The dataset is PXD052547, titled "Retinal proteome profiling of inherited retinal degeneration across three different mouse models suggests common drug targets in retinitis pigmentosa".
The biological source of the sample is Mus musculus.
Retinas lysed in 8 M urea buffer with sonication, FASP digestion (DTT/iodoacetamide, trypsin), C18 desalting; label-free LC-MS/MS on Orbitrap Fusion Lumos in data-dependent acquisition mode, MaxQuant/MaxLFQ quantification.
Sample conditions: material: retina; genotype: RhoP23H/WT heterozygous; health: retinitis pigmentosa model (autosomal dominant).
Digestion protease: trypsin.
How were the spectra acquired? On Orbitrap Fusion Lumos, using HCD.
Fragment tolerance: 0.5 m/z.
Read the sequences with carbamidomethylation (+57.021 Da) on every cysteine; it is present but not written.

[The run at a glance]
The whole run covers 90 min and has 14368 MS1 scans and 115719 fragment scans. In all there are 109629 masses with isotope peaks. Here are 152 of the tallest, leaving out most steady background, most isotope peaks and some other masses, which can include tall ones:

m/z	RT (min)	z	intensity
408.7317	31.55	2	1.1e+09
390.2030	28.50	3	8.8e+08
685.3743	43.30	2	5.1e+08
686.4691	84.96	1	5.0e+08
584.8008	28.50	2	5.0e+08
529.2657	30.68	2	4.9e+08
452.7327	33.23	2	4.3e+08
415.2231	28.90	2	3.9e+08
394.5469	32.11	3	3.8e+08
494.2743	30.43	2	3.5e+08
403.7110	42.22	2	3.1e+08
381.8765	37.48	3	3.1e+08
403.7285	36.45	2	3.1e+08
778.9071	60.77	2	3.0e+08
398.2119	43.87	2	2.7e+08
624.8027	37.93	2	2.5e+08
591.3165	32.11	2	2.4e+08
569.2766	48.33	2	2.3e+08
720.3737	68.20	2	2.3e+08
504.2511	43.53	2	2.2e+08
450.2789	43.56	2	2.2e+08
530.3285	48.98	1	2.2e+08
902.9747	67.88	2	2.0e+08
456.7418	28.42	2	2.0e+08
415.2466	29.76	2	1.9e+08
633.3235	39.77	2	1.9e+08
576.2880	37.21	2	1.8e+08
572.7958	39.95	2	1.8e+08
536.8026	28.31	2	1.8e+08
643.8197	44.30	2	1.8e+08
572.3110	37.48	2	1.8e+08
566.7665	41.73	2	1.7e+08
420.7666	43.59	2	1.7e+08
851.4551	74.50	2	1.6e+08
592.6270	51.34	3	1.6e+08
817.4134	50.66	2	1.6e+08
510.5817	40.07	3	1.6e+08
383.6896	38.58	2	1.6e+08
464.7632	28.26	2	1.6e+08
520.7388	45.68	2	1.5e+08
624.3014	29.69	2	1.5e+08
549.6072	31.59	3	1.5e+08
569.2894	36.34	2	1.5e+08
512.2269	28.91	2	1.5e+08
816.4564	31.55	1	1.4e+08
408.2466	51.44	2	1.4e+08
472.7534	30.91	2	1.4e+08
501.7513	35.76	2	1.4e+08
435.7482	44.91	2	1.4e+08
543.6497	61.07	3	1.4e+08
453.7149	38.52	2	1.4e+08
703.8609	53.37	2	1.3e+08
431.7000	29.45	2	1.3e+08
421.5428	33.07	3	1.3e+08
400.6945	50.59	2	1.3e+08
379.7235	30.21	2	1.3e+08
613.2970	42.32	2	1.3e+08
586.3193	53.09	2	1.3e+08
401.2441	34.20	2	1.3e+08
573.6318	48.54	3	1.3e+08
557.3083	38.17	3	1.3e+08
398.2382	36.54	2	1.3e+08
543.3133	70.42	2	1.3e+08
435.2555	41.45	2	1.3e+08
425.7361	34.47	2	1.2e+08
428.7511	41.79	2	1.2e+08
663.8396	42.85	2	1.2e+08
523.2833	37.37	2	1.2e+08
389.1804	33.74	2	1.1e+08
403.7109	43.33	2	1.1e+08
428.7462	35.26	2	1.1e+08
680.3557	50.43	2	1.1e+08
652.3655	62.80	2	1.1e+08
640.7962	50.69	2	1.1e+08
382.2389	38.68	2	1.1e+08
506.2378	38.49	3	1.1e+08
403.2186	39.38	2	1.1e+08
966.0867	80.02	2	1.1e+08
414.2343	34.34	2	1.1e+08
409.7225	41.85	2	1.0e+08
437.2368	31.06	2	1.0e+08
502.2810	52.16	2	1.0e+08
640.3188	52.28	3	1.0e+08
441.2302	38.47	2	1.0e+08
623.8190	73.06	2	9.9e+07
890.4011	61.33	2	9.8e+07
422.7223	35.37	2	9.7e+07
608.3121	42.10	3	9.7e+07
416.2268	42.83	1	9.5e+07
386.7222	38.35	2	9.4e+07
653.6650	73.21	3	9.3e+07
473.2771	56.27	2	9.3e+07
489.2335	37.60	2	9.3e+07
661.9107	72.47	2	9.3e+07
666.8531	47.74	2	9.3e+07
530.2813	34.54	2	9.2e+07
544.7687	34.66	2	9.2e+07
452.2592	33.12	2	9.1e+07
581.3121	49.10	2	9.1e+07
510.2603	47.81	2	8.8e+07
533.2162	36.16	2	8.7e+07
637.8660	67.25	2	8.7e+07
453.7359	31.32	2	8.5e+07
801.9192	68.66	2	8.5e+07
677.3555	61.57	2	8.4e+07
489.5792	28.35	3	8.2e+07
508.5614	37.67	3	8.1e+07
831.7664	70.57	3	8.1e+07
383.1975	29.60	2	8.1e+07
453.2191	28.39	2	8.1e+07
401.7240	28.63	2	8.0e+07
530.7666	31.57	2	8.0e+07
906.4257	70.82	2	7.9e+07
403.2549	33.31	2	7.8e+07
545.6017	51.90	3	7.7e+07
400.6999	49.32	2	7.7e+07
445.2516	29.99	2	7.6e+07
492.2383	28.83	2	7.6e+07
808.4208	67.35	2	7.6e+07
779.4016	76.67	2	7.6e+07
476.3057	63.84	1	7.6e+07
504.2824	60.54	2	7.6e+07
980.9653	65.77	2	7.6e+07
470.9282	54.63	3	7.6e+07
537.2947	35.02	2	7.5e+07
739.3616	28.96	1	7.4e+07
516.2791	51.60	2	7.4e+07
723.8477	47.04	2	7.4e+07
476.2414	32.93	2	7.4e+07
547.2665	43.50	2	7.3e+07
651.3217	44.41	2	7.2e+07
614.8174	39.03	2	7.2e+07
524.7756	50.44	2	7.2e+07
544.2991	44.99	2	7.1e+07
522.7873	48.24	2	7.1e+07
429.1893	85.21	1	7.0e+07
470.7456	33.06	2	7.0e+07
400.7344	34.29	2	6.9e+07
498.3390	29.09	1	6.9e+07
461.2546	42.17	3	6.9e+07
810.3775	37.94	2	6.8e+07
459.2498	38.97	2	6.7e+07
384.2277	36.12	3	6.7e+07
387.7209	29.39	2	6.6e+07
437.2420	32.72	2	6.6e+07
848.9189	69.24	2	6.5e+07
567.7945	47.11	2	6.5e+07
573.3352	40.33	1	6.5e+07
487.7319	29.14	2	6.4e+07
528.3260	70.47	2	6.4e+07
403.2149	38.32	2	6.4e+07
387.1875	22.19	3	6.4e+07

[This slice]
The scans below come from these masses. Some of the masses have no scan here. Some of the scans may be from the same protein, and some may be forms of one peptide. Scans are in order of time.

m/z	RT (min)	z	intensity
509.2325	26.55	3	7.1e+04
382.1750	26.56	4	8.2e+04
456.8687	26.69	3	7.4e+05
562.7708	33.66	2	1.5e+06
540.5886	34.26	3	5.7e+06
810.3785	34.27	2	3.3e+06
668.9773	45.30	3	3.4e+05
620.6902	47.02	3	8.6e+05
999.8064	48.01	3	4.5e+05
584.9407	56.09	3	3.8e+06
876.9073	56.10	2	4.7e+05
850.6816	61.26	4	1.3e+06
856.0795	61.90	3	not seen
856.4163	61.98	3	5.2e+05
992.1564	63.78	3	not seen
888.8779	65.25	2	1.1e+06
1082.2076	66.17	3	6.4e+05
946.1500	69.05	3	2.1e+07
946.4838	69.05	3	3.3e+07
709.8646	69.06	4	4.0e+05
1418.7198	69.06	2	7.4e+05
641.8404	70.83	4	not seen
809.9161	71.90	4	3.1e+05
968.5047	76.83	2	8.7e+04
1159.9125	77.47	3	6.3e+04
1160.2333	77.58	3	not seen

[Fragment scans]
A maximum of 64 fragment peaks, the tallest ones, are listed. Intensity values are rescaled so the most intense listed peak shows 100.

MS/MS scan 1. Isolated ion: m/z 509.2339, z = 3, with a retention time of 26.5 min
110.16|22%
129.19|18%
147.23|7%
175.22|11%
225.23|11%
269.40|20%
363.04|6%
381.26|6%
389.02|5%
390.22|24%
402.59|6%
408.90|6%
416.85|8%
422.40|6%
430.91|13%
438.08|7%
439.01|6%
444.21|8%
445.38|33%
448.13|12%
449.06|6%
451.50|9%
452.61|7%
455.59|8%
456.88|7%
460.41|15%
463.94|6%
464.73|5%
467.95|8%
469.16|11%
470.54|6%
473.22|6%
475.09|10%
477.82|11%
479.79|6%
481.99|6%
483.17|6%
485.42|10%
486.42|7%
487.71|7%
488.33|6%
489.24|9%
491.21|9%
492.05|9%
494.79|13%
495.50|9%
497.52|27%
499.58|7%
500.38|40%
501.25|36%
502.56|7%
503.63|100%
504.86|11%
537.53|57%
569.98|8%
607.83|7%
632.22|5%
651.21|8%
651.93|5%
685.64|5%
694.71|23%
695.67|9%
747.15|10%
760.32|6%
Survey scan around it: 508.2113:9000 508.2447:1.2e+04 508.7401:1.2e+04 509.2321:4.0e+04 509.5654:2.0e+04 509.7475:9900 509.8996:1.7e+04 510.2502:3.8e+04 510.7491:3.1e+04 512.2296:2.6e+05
Peak assignments: {"y1": 175.22, "y4": 537.53, "y4^2": 269.40, "y7^2": 390.22, "y8^2": 448.13, "y10^2": 569.98, "y12^2": 694.71, "b2": 225.23, "b5": 632.22, "b9^2": 495.50, "b12^3": 451.50, "parent-H2O^3": 503.63, "Imm-H": 110.16}
Putative peptide: HSYEN(+0.98)DGGQPHKR
Est. probability: 0.90
Other possibilities: none found
From: Nuclear cap-binding protein subunit 1 (Ncbp1, Q3UYV9)

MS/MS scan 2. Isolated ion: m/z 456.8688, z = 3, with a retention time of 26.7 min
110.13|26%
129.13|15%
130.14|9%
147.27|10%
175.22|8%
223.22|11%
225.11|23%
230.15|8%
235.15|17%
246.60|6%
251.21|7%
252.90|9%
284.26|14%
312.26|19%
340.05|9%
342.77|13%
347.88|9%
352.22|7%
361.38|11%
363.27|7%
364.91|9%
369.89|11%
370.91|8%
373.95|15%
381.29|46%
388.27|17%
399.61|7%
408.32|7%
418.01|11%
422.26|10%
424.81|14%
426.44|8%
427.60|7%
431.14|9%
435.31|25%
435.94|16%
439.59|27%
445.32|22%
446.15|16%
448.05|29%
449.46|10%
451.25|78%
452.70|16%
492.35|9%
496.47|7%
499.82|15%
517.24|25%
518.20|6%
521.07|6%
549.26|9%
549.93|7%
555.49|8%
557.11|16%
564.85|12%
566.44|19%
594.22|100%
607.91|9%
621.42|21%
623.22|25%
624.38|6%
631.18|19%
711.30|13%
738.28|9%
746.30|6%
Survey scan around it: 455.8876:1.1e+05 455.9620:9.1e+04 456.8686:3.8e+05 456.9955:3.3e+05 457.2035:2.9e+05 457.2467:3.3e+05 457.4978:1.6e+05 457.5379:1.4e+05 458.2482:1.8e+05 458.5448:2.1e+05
Peak assignments: {"y1": 147.27, "y2": 284.26, "y3": 381.29, "y5": 566.44, "y6": 623.22, "y6^2": 312.26, "y7": 738.28, "y7^2": 369.89, "b2": 225.11, "b3": 388.27, "b4": 517.24, "b5": 631.18, "b6": 746.30, "b6^2": 373.95, "y1-H2O": 129.13, "y3-H2O": 363.27, "y4-NH3": 492.35, "parent-H2O^3": 451.25, "Imm-H": 110.13, "b4 isotope": 518.20, "y6 isotope": 624.38}
Putative peptide: HSYENDGGQPHK
Est. probability: 0.99
Other possibilities: none found
From: Nuclear cap-binding protein subunit 1 (Ncbp1, Q3UYV9)

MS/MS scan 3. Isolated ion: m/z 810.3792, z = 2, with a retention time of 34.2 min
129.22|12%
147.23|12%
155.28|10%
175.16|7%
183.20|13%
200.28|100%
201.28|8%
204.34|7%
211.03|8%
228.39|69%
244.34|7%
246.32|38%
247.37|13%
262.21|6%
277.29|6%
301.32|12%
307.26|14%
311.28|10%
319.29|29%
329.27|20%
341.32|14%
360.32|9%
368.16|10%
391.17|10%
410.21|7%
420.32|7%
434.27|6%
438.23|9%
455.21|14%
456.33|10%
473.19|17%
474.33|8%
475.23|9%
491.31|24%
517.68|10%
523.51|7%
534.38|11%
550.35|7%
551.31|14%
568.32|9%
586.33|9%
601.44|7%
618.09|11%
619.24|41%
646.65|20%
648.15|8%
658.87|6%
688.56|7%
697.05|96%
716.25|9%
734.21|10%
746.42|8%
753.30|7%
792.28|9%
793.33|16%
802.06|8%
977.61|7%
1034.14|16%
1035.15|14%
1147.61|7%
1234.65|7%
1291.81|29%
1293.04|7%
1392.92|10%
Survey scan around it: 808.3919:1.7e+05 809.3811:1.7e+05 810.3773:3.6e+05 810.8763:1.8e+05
Peak assignments: {"y1": 147.23, "y2": 262.21, "y3": 319.29, "y4": 434.27, "y5": 491.31, "y6": 619.24, "y7": 734.21, "y10": 977.61, "y12": 1147.61, "y13": 1234.65, "y13^2": 618.09, "y14": 1291.81, "y14^2": 646.65, "y15": 1392.92, "y15^2": 697.05, "y16^2": 753.30, "b2": 228.39, "b3": 329.27, "b6": 586.33, "y1-H2O": 129.22, "y2-H2O": 244.34, "y6-H2O": 601.44, "b2-NH3": 211.03, "b3-H2O": 311.28, "b4-H2O": 368.16, "b5-H2O": 455.21, "b6-H2O": 568.32, "a2": 200.28, "a3": 301.32, "b5 or y5-H2O": 473.19}
Putative peptide: NLTGSLGGGEDKGDGDK
Est. probability: 0.99
Other possibilities: none found
From: Complexin-3 (Cplx3, Q8R1B5)

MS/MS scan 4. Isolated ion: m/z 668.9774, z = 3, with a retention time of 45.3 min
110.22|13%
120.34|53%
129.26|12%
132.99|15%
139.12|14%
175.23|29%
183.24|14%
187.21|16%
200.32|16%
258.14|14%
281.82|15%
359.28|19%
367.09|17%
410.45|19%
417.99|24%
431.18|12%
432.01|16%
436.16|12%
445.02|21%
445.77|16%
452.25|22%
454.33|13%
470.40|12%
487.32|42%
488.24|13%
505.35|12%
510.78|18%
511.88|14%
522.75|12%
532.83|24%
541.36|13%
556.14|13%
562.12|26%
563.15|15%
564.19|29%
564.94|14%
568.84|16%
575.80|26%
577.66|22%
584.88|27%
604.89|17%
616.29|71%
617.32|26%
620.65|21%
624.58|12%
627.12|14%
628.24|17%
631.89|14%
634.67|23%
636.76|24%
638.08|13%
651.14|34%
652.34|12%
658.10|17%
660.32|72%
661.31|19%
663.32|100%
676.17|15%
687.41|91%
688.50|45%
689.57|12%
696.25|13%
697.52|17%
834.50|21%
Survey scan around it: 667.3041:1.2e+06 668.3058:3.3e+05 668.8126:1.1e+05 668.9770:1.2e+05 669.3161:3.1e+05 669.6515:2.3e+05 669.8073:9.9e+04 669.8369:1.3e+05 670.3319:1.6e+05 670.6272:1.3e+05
Peak assignments: {"y1": 175.23, "y3": 359.28, "y4": 487.32, "y5": 616.29, "y6": 687.41, "y7": 834.50, "y9^2": 541.36, "y10^2": 584.88, "y11^2": 628.24, "parent-H2O^3": 663.32, "Imm-H": 110.22, "Imm-F": 120.34, "y4 isotope": 488.24, "y5 isotope": 617.32, "y6 isotope": 688.50}
Putative peptide: QGQEHIGSSCSFAEQALR
Est. probability: 0.99
Other possibilities: none found
From: Tripartite motif-containing protein 3 (Trim3, Q9R1R2)

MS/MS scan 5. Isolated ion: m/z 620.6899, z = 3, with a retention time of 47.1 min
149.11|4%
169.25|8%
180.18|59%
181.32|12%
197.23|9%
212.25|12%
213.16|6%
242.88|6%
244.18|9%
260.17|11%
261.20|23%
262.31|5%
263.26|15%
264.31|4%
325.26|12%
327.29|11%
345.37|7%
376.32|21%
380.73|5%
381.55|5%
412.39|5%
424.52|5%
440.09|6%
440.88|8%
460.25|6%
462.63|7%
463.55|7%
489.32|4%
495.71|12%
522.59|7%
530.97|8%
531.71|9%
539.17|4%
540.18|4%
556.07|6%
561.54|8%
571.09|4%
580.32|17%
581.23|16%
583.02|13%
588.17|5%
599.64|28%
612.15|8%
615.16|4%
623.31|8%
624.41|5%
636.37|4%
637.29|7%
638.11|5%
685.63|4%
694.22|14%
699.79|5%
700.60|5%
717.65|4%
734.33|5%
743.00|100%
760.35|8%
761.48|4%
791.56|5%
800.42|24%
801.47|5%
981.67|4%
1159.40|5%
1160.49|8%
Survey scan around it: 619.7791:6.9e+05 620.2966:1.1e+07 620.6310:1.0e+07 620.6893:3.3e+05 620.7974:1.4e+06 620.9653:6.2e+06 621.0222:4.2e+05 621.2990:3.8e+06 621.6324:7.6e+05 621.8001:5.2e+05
Peak assignments: no assignments
Putative peptide: no reliable match

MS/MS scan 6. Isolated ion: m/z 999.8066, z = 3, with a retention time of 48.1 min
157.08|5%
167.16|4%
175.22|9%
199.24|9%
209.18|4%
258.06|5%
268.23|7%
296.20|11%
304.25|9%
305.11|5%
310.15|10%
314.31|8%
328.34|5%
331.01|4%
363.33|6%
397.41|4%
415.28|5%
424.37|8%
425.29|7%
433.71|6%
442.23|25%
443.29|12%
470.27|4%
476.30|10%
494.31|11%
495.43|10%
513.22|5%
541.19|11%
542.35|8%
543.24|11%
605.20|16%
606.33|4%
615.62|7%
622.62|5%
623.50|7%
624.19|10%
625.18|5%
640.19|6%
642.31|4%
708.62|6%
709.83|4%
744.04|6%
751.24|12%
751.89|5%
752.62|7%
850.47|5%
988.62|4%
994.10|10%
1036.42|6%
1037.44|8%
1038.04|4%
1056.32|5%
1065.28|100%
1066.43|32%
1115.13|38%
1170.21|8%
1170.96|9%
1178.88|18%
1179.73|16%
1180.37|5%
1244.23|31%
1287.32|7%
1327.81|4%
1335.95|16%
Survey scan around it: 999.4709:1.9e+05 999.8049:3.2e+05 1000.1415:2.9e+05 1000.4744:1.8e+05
Peak assignments: no assignments
Putative peptide: unidentified

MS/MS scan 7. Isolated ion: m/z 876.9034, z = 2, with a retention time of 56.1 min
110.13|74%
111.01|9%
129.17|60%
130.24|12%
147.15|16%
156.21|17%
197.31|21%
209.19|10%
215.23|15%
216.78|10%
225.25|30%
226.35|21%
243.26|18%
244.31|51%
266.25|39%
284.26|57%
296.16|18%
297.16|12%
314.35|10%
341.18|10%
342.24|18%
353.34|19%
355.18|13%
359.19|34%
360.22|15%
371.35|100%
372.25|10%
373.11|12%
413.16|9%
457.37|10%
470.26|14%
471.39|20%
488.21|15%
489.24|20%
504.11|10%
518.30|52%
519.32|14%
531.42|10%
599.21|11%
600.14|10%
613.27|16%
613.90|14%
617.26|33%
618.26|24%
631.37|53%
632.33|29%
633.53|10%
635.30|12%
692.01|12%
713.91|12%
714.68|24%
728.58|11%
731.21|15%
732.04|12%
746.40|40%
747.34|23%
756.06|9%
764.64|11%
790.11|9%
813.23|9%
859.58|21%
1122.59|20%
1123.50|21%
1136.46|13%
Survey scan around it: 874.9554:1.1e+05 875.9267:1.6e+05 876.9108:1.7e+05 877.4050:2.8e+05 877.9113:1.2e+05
Peak assignments: {"y1": 147.15, "y2": 284.26, "y3": 371.35, "y4": 518.30, "y5": 631.37, "y6": 746.40, "y7": 859.58, "b2": 244.31, "b3": 359.19, "b4": 488.21, "b5": 617.26, "b6": 731.21, "b9": 1122.59, "y1-H2O": 129.17, "y2-H2O": 266.25, "b3-H2O": 341.18, "b3-NH3": 342.24, "b4-H2O": 470.26, "b5-H2O": 599.21, "Imm-H": 110.13, "y3 isotope": 372.25, "y4 isotope": 519.32, "y5 isotope": 632.33, "y6 isotope": 747.34}
Putative peptide: KDDEENYLDLFSHK
Est. probability: 0.99
Other possibilities: none found
From: KH domain-containing, RNA-binding, signal transduction-associated protein 1 (Khdrbs1, Q60749)

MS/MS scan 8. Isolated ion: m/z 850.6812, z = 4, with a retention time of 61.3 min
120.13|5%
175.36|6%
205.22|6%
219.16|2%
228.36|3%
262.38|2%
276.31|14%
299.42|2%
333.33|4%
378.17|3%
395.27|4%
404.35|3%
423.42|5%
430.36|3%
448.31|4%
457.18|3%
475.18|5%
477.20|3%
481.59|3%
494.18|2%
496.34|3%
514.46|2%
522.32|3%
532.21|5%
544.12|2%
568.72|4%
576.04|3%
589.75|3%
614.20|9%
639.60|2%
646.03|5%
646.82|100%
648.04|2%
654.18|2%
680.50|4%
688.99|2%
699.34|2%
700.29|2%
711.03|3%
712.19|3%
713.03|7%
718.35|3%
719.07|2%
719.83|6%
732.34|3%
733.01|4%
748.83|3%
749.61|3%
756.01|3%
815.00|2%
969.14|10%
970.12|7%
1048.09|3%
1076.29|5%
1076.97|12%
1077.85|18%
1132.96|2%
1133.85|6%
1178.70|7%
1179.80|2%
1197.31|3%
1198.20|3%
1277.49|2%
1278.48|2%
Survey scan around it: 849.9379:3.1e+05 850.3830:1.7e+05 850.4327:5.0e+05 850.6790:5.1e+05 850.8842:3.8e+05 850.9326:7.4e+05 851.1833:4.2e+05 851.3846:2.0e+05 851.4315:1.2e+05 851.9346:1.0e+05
Peak assignments: {"y1": 175.36, "y4": 514.46, "y17^3": 614.20, "y18^2": 969.14, "y18^3": 646.82, "y21^2": 1076.97, "b2": 205.22, "b3": 333.33, "b4": 404.35}
Putative peptide: FGQAATMEGIGAIGGTPPAFNRPAPGAEFAPNKR selected as M+1
Est. probability: 0.80
Other possibilities: none found
From: Non-POU domain-containing octamer-binding protein (Nono, Q99K48), if the peptide is right

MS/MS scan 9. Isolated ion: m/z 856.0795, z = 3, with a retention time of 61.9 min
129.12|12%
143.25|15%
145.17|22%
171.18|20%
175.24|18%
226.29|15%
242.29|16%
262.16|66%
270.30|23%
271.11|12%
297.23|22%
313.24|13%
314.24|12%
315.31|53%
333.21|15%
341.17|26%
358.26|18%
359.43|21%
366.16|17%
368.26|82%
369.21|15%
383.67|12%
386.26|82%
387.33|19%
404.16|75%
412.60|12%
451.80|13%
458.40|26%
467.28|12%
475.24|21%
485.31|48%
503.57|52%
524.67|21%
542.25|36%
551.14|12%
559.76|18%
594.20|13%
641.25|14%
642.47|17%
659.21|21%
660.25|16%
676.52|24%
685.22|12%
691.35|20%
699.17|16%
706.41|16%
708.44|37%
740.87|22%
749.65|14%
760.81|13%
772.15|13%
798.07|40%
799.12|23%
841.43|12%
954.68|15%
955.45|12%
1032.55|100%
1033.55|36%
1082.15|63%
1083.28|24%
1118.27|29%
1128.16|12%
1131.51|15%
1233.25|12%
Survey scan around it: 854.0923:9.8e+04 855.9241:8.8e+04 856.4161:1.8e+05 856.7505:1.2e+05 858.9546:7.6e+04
Peak assignments: {"y1": 175.24, "y2": 262.16, "y5": 594.20, "y6": 708.44, "y9": 1131.51, "y12^2": 749.65, "y13^2": 798.07, "y14^2": 841.43, "y18^2": 1032.55, "y19^2": 1082.15, "b2": 145.17, "b4": 333.21, "b5": 404.16, "b6": 503.57, "y6-NH3": 691.35, "b4-H2O": 315.31, "b5-H2O": 386.26, "b7-H2O": 542.25, "y16^2 or b11-H2O": 954.68, "b5-H2O isotope": 387.33}
Putative peptide: SGSTAVGVLISPQHTYFINCGDSR
Est. probability: 0.99
Other possibilities: none found
From: Protein phosphatase 1A (Ppm1a, P49443)

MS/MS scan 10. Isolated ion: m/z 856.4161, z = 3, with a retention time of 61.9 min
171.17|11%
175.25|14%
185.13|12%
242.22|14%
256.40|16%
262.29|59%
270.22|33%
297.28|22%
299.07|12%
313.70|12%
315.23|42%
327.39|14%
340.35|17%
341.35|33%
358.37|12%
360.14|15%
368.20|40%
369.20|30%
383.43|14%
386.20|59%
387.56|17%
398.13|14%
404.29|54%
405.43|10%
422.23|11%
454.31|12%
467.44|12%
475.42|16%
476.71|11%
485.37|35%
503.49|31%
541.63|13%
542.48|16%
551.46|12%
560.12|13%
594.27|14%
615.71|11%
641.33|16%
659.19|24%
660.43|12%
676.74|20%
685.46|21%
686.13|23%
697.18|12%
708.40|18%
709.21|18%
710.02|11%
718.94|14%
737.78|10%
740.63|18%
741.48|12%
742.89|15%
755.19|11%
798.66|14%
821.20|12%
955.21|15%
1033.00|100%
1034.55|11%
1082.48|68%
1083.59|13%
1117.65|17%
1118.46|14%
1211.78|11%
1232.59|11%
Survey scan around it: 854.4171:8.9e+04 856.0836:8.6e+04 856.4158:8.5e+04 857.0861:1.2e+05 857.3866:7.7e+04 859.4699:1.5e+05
Relative to scan 9, this peptide measures about 1.01 Da heavier. The peaks in common include that scan's b5, b6, y1, y2, y5, y6, y18^2 and y19^2.
Peak assignments: {"y1": 175.25, "y2": 262.29, "y5": 594.27, "y6": 708.40, "y10": 1232.59, "y11^2": 685.46, "y13^2": 798.66, "y16^2": 955.21, "y18^2": 1033.00, "y19^2": 1082.48, "b5": 404.29, "b6": 503.49, "b15^2": 718.94, "b4-H2O": 315.23, "b5-H2O": 386.20, "b6-H2O": 485.37, "b8-H2O": 641.33, "b5 isotope": 405.43}
Putative peptide: SGSTAVGVLISPQ(+0.98)HTYFINCGDSR
Est. probability: 0.90
Other possibilities: SGSTAVGVLISPQHTYFINCGDSR selected as M+1, 0.05
From: Protein phosphatase 1A (Ppm1a, P49443)

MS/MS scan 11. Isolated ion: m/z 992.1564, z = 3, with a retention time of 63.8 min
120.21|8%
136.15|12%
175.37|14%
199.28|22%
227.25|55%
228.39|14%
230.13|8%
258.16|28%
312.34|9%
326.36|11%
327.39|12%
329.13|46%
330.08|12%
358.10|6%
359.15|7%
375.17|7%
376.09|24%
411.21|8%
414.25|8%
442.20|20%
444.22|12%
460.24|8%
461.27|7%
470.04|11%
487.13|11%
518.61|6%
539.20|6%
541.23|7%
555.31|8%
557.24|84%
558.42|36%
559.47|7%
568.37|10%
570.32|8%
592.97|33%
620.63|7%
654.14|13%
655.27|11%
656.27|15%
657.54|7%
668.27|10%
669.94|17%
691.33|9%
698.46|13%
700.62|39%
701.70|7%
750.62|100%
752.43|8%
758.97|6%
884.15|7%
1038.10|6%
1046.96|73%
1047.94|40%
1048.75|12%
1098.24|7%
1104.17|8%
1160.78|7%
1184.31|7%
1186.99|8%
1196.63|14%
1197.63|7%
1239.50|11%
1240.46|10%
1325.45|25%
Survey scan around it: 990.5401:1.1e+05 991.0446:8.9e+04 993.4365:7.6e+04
Peak assignments: {"y1": 175.37, "y3": 375.17, "y6": 700.62, "y18^2": 1046.96, "y18^3": 698.46, "y21^2": 1196.63, "y23^2": 1325.45, "b2": 227.25, "b3": 326.36, "b21^2": 1186.99, "y18-H2O^2": 1038.10, "a2": 199.28, "Imm-Y": 136.15, "y6 isotope": 701.70}
Putative peptide: LLVPCALDPPNTN(+0.98)CYVCASKPEVTVR
Est. probability: 0.40
Other possibilities: LLVPCALDPPN(+0.98)TNCYVCASKPEVTVR, 0.35
From: SUMO-activating enzyme subunit 2 (Uba2, Q9Z1F9), if the peptide is right

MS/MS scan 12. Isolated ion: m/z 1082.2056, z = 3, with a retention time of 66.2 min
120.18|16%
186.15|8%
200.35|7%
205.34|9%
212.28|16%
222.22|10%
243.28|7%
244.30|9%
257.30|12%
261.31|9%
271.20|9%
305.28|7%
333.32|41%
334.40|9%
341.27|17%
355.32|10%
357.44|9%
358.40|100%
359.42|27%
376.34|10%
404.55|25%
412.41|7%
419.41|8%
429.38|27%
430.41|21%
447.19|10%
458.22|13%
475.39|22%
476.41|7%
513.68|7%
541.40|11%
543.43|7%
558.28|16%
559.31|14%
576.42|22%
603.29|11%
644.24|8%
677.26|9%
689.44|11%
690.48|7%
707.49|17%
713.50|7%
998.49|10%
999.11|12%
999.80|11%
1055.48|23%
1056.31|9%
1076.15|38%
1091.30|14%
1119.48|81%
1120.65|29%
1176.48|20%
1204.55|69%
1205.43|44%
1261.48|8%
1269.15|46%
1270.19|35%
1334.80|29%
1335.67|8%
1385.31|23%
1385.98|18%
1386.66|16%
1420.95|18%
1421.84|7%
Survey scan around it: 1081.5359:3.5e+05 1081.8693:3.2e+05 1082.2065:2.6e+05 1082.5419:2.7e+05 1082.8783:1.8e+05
Peak assignments: {"y2": 261.31, "y3": 358.40, "y4": 429.38, "y5": 576.42, "y20^2": 999.11, "y21^2": 1055.48, "y22^2": 1091.30, "y23^2": 1119.48, "y24^2": 1176.48, "y25^2": 1204.55, "y26^2": 1269.15, "y28^2": 1385.31, "y29^2": 1420.95, "b2": 205.34, "y2-H2O": 243.28, "y2-NH3": 244.30, "y3-NH3": 341.27, "y4-NH3": 412.41, "b5-H2O": 458.22, "y27^2 or a15": 1334.80, "parent-H2O^3": 1076.15, "Imm-F": 120.18, "y3 isotope": 359.42}
Putative peptide: FGEAATMEGIGAIGGTPPAFN(+0.98)RPAPGAEFAPNK
Est. probability: 0.65
Other possibilities: none found
From: Non-POU domain-containing octamer-binding protein (Nono, Q99K48) (or a close relative), if the peptide is right

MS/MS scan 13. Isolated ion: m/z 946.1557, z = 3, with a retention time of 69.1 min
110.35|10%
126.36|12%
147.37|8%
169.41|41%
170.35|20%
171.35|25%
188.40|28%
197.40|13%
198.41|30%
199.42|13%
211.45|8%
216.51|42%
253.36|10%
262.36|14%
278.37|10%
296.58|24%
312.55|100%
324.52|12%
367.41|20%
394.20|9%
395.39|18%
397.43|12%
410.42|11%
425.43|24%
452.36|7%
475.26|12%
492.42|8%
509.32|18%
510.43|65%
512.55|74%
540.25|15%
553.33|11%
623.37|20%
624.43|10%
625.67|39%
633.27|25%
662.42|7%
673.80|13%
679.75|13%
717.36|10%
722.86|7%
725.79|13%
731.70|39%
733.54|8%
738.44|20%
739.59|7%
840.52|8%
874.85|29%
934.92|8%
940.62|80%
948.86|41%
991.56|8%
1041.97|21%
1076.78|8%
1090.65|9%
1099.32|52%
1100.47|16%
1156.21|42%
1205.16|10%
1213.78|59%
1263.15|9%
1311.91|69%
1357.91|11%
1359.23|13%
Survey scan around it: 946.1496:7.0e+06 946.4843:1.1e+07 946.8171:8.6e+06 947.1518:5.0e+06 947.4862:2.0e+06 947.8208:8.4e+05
Peak assignments: {"y1": 147.37, "y2": 262.36, "y3": 425.43, "y4": 512.55, "y5": 625.67, "y8": 948.86, "y8^2": 475.26, "y9": 1076.78, "y12": 1357.91, "y12^2": 679.75, "y20^2": 1099.32, "y20^3": 733.54, "y23^2": 1263.15, "y24^3": 874.85, "b2": 216.51, "b2-H2O": 198.41, "b4-NH3": 395.39, "b5-NH3": 510.43, "b14-H2O^2": 731.70, "a2": 188.40, "parent-H2O^3": 940.62, "Imm-H": 110.35}
Putative peptide: QSPVDIDTATAQHDPALQPLLISYDK
Est. probability: 0.99
Other possibilities: none found
From: Carbonic anhydrase 2 (Ca2, P00920)

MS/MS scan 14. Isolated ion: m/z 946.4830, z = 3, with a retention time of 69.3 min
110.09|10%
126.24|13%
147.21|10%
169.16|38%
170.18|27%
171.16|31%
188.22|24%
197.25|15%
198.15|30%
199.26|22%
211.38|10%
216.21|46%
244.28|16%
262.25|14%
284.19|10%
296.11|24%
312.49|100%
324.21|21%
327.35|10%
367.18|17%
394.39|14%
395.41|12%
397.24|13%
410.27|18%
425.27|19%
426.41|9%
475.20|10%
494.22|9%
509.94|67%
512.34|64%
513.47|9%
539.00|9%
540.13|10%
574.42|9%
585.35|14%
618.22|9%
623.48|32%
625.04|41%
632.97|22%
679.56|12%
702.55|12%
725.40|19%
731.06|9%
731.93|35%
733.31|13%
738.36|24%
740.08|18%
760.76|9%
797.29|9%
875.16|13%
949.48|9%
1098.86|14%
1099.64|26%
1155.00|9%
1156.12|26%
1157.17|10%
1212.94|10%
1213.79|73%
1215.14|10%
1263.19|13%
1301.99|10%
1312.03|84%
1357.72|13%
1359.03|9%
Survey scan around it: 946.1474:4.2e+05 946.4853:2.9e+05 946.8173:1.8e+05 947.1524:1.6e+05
Peak assignments: {"y1": 147.21, "y2": 262.25, "y3": 425.27, "y4": 512.34, "y9^2": 539.00, "y12": 1357.72, "y12^2": 679.56, "y20^3": 733.31, "b2": 216.21, "b11": 1099.64, "y2-H2O": 244.28, "b2-H2O": 198.15, "a2": 188.22, "b7-NH3 or y6": 738.36, "Imm-H": 110.09, "y4 isotope": 513.47}
Putative peptide: QSPVDIDTATAQHDPALQPLLISYDK selected as M+1
Est. probability: 0.65
Other possibilities: QSPVDIDTATAQ(+0.98)HDPALQPLLISYDK, 0.10
From: Carbonic anhydrase 2 (Ca2, P00920), if the peptide is right

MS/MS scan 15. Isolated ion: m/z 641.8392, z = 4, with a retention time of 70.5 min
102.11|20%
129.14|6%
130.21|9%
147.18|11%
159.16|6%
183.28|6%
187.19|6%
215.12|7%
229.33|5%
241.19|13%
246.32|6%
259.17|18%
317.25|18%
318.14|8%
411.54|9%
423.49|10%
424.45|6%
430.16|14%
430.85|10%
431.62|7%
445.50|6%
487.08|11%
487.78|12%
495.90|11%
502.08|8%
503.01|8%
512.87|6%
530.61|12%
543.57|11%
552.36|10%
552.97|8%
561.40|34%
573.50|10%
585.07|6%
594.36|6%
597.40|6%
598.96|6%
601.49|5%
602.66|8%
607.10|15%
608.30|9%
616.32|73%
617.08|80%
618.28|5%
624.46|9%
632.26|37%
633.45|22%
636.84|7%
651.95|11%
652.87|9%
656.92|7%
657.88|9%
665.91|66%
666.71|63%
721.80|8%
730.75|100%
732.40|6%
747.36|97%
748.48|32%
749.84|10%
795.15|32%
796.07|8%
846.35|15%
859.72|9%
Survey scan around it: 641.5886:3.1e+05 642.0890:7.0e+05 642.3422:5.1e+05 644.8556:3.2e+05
Peak assignments: {"y1": 147.18, "y2": 246.32, "y3": 317.25, "y4": 430.16, "y5": 561.40, "y6": 632.26, "y7": 747.36, "y8": 846.35, "y11^2": 617.08, "b8^2": 495.90, "b9^2": 552.36, "b10^2": 616.32, "b11^2": 665.91, "b13^2": 795.15, "b13^3": 530.61, "b14^2": 859.72, "b14^3": 573.50, "b19^3": 749.84, "b11-H2O^2": 656.92, "y13^2 or b12^2": 730.75, "y7 isotope": 748.48}
Putative peptide: RPIAQWHTLQVEEEVDAMLAVK selected as M+1
Est. probability: 0.90
Other possibilities: none found
From: Synaptotagmin-1 (Syt1, P46096)

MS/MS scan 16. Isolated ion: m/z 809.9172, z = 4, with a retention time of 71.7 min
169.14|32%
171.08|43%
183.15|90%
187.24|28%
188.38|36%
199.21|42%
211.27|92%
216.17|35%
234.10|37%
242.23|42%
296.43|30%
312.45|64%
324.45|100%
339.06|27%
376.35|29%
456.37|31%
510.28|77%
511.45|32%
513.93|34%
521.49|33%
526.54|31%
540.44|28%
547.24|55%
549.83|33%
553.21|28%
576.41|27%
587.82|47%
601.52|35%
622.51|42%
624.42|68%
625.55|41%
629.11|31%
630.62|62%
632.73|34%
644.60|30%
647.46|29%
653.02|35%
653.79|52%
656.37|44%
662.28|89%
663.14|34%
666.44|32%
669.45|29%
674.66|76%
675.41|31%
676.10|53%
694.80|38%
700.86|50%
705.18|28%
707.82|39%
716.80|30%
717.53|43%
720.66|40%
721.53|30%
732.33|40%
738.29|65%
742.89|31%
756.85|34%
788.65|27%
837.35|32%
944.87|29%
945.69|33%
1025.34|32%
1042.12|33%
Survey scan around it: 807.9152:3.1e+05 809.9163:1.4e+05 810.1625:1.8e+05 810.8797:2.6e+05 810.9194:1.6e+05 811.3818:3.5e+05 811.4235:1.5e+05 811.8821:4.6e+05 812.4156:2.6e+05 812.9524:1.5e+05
Peak assignments: {"y2": 234.10, "y4": 376.35, "y5": 547.24, "y6": 662.28, "y9": 1025.34, "b2": 216.17, "b18^2": 944.87, "b15^2 or y22-H2O^3": 788.65, "y6 isotope": 663.14}
Putative peptide: QSPVDIDTATAQHDPALQPLLISYDK(+43.01)AASK
Est. probability: 0.40
Other possibilities: none found
From: Carbonic anhydrase 2 (Ca2, P00920), if the peptide is right

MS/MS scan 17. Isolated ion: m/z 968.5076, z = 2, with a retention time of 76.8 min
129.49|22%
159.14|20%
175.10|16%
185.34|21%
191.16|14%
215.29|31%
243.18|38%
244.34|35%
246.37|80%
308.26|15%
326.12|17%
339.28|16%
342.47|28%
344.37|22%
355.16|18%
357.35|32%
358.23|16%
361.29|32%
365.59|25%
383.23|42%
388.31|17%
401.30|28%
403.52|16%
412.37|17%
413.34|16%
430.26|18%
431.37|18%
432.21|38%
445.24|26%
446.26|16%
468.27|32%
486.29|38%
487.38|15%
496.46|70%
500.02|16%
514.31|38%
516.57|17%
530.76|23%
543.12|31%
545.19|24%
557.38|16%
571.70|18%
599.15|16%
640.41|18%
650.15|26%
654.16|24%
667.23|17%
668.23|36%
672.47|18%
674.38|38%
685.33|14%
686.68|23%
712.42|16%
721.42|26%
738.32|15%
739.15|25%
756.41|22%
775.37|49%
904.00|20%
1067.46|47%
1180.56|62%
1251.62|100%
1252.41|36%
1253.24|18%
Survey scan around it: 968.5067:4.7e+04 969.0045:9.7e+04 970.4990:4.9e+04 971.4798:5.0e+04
Peak assignments: {"y1": 175.10, "y2": 246.37, "y3": 361.29, "y4": 432.21, "y5": 545.19, "y6": 674.38, "y7": 775.37, "y9": 1067.46, "y10": 1180.56, "y11": 1251.62, "y16^2": 904.00, "b2": 243.18, "b4": 401.30, "b5": 514.31, "b6": 685.33, "b7": 756.41, "b3-H2O": 326.12, "b4-H2O": 383.23, "a2": 215.29, "a5": 486.29}
Putative peptide: ELTGLK(+43.01)ALYETELADAR
Est. probability: 0.90
Other possibilities: none found
From: Lamin-B1 (Lmnb1, P14733)

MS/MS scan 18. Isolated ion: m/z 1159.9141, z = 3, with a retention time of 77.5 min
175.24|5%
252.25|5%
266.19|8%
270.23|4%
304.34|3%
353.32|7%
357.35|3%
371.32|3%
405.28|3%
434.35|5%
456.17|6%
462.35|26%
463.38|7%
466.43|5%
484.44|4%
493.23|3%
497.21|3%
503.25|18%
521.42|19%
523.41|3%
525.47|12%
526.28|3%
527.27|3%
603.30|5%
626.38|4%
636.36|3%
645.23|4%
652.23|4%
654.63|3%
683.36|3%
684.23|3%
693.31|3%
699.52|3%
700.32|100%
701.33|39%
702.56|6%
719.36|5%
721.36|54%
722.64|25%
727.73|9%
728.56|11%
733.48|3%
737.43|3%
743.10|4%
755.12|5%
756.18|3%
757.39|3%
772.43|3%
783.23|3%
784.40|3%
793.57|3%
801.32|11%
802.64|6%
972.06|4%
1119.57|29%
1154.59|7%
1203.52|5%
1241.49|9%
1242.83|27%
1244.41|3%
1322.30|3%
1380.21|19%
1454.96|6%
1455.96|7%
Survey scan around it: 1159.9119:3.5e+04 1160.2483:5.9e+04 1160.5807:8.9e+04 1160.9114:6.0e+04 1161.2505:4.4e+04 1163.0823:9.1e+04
Peak assignments: {"y1": 175.24, "y2": 304.34, "y3": 405.28, "y5": 603.30, "y6": 700.32, "y7": 801.32, "y12": 1242.83, "y14^2": 727.73, "y15^2": 793.57, "y23^2": 1154.59, "b4": 357.35, "b6": 525.47, "b8": 721.36, "b14": 1241.49, "y6-NH3": 683.36, "b6 isotope": 526.28, "y6 isotope": 701.33}
Putative peptide: GAMPPAPVPPGTPAPPGPATMMPDGTLGLTPPTTER
Est. probability: 0.90
Other possibilities: none found
From: Non-POU domain-containing octamer-binding protein (Nono, Q99K48)

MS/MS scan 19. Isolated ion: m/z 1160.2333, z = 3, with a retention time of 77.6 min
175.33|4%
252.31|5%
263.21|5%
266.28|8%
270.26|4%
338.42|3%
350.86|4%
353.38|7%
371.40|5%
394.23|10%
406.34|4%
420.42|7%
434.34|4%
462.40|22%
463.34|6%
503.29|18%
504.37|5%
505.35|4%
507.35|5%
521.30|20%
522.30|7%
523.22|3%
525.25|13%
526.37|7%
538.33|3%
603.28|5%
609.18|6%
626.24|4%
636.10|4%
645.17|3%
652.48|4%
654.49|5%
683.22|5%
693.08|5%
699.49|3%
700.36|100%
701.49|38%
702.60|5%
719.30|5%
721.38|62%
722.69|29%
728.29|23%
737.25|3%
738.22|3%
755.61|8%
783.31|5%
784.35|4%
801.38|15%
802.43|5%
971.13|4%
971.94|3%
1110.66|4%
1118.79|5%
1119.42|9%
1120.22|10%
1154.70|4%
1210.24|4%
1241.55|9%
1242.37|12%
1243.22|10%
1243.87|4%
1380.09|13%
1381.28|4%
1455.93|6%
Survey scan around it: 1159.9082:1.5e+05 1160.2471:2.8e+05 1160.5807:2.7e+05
Peak assignments: no assignments
Putative peptide: no peptide assigned

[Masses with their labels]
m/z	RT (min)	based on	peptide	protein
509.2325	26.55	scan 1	HSYEN(+0.98)DGGQPHKR	Ncbp1
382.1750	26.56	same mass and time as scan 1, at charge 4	HSYEN(+0.98)DGGQPHKR	Ncbp1
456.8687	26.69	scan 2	HSYENDGGQPHK	Ncbp1
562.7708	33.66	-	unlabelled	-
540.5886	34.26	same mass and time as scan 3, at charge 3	NLTGSLGGGEDKGDGDK	Cplx3
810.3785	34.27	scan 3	NLTGSLGGGEDKGDGDK	Cplx3
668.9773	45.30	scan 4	QGQEHIGSSCSFAEQALR	Trim3
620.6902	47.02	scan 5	unlabelled	-
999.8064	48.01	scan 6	unlabelled	-
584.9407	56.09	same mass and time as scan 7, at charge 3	KDDEENYLDLFSHK	Khdrbs1
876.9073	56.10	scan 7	KDDEENYLDLFSHK	Khdrbs1
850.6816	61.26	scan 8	FGQAATMEGIGAIGGTPPAFNRPAPGAEFAPNKR selected as M+1 (uncertain)	Nono, if the peptide is right
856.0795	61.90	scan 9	SGSTAVGVLISPQHTYFINCGDSR	Ppm1a
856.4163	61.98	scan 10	SGSTAVGVLISPQ(+0.98)HTYFINCGDSR	Ppm1a
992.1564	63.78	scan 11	LLVPCALDPPNTN(+0.98)CYVCASKPEVTVR (only a guess)	Uba2, if the peptide is right
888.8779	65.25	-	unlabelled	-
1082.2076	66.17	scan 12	FGEAATMEGIGAIGGTPPAFN(+0.98)RPAPGAEFAPNK (uncertain)	Nono (or a close relative), if the peptide is right
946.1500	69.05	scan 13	QSPVDIDTATAQHDPALQPLLISYDK	Ca2
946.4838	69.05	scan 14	QSPVDIDTATAQHDPALQPLLISYDK selected as M+1 (uncertain)	Ca2, if the peptide is right
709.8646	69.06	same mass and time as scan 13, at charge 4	QSPVDIDTATAQHDPALQPLLISYDK	Ca2
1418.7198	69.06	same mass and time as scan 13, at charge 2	QSPVDIDTATAQHDPALQPLLISYDK	Ca2
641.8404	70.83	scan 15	RPIAQWHTLQVEEEVDAMLAVK selected as M+1	Syt1
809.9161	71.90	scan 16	QSPVDIDTATAQHDPALQPLLISYDK(+43.01)AASK (only a guess)	Ca2, if the peptide is right
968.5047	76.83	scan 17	ELTGLK(+43.01)ALYETELADAR	Lmnb1
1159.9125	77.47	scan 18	GAMPPAPVPPGTPAPPGPATMMPDGTLGLTPPTTER	Nono
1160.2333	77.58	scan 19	unlabelled	-

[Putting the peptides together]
- Scans 1 and 2: 2 peptides of Nuclear cap-binding protein subunit 1 (Ncbp1, Q3UYV9). These scans cover residues 6-18 of its 790 residues.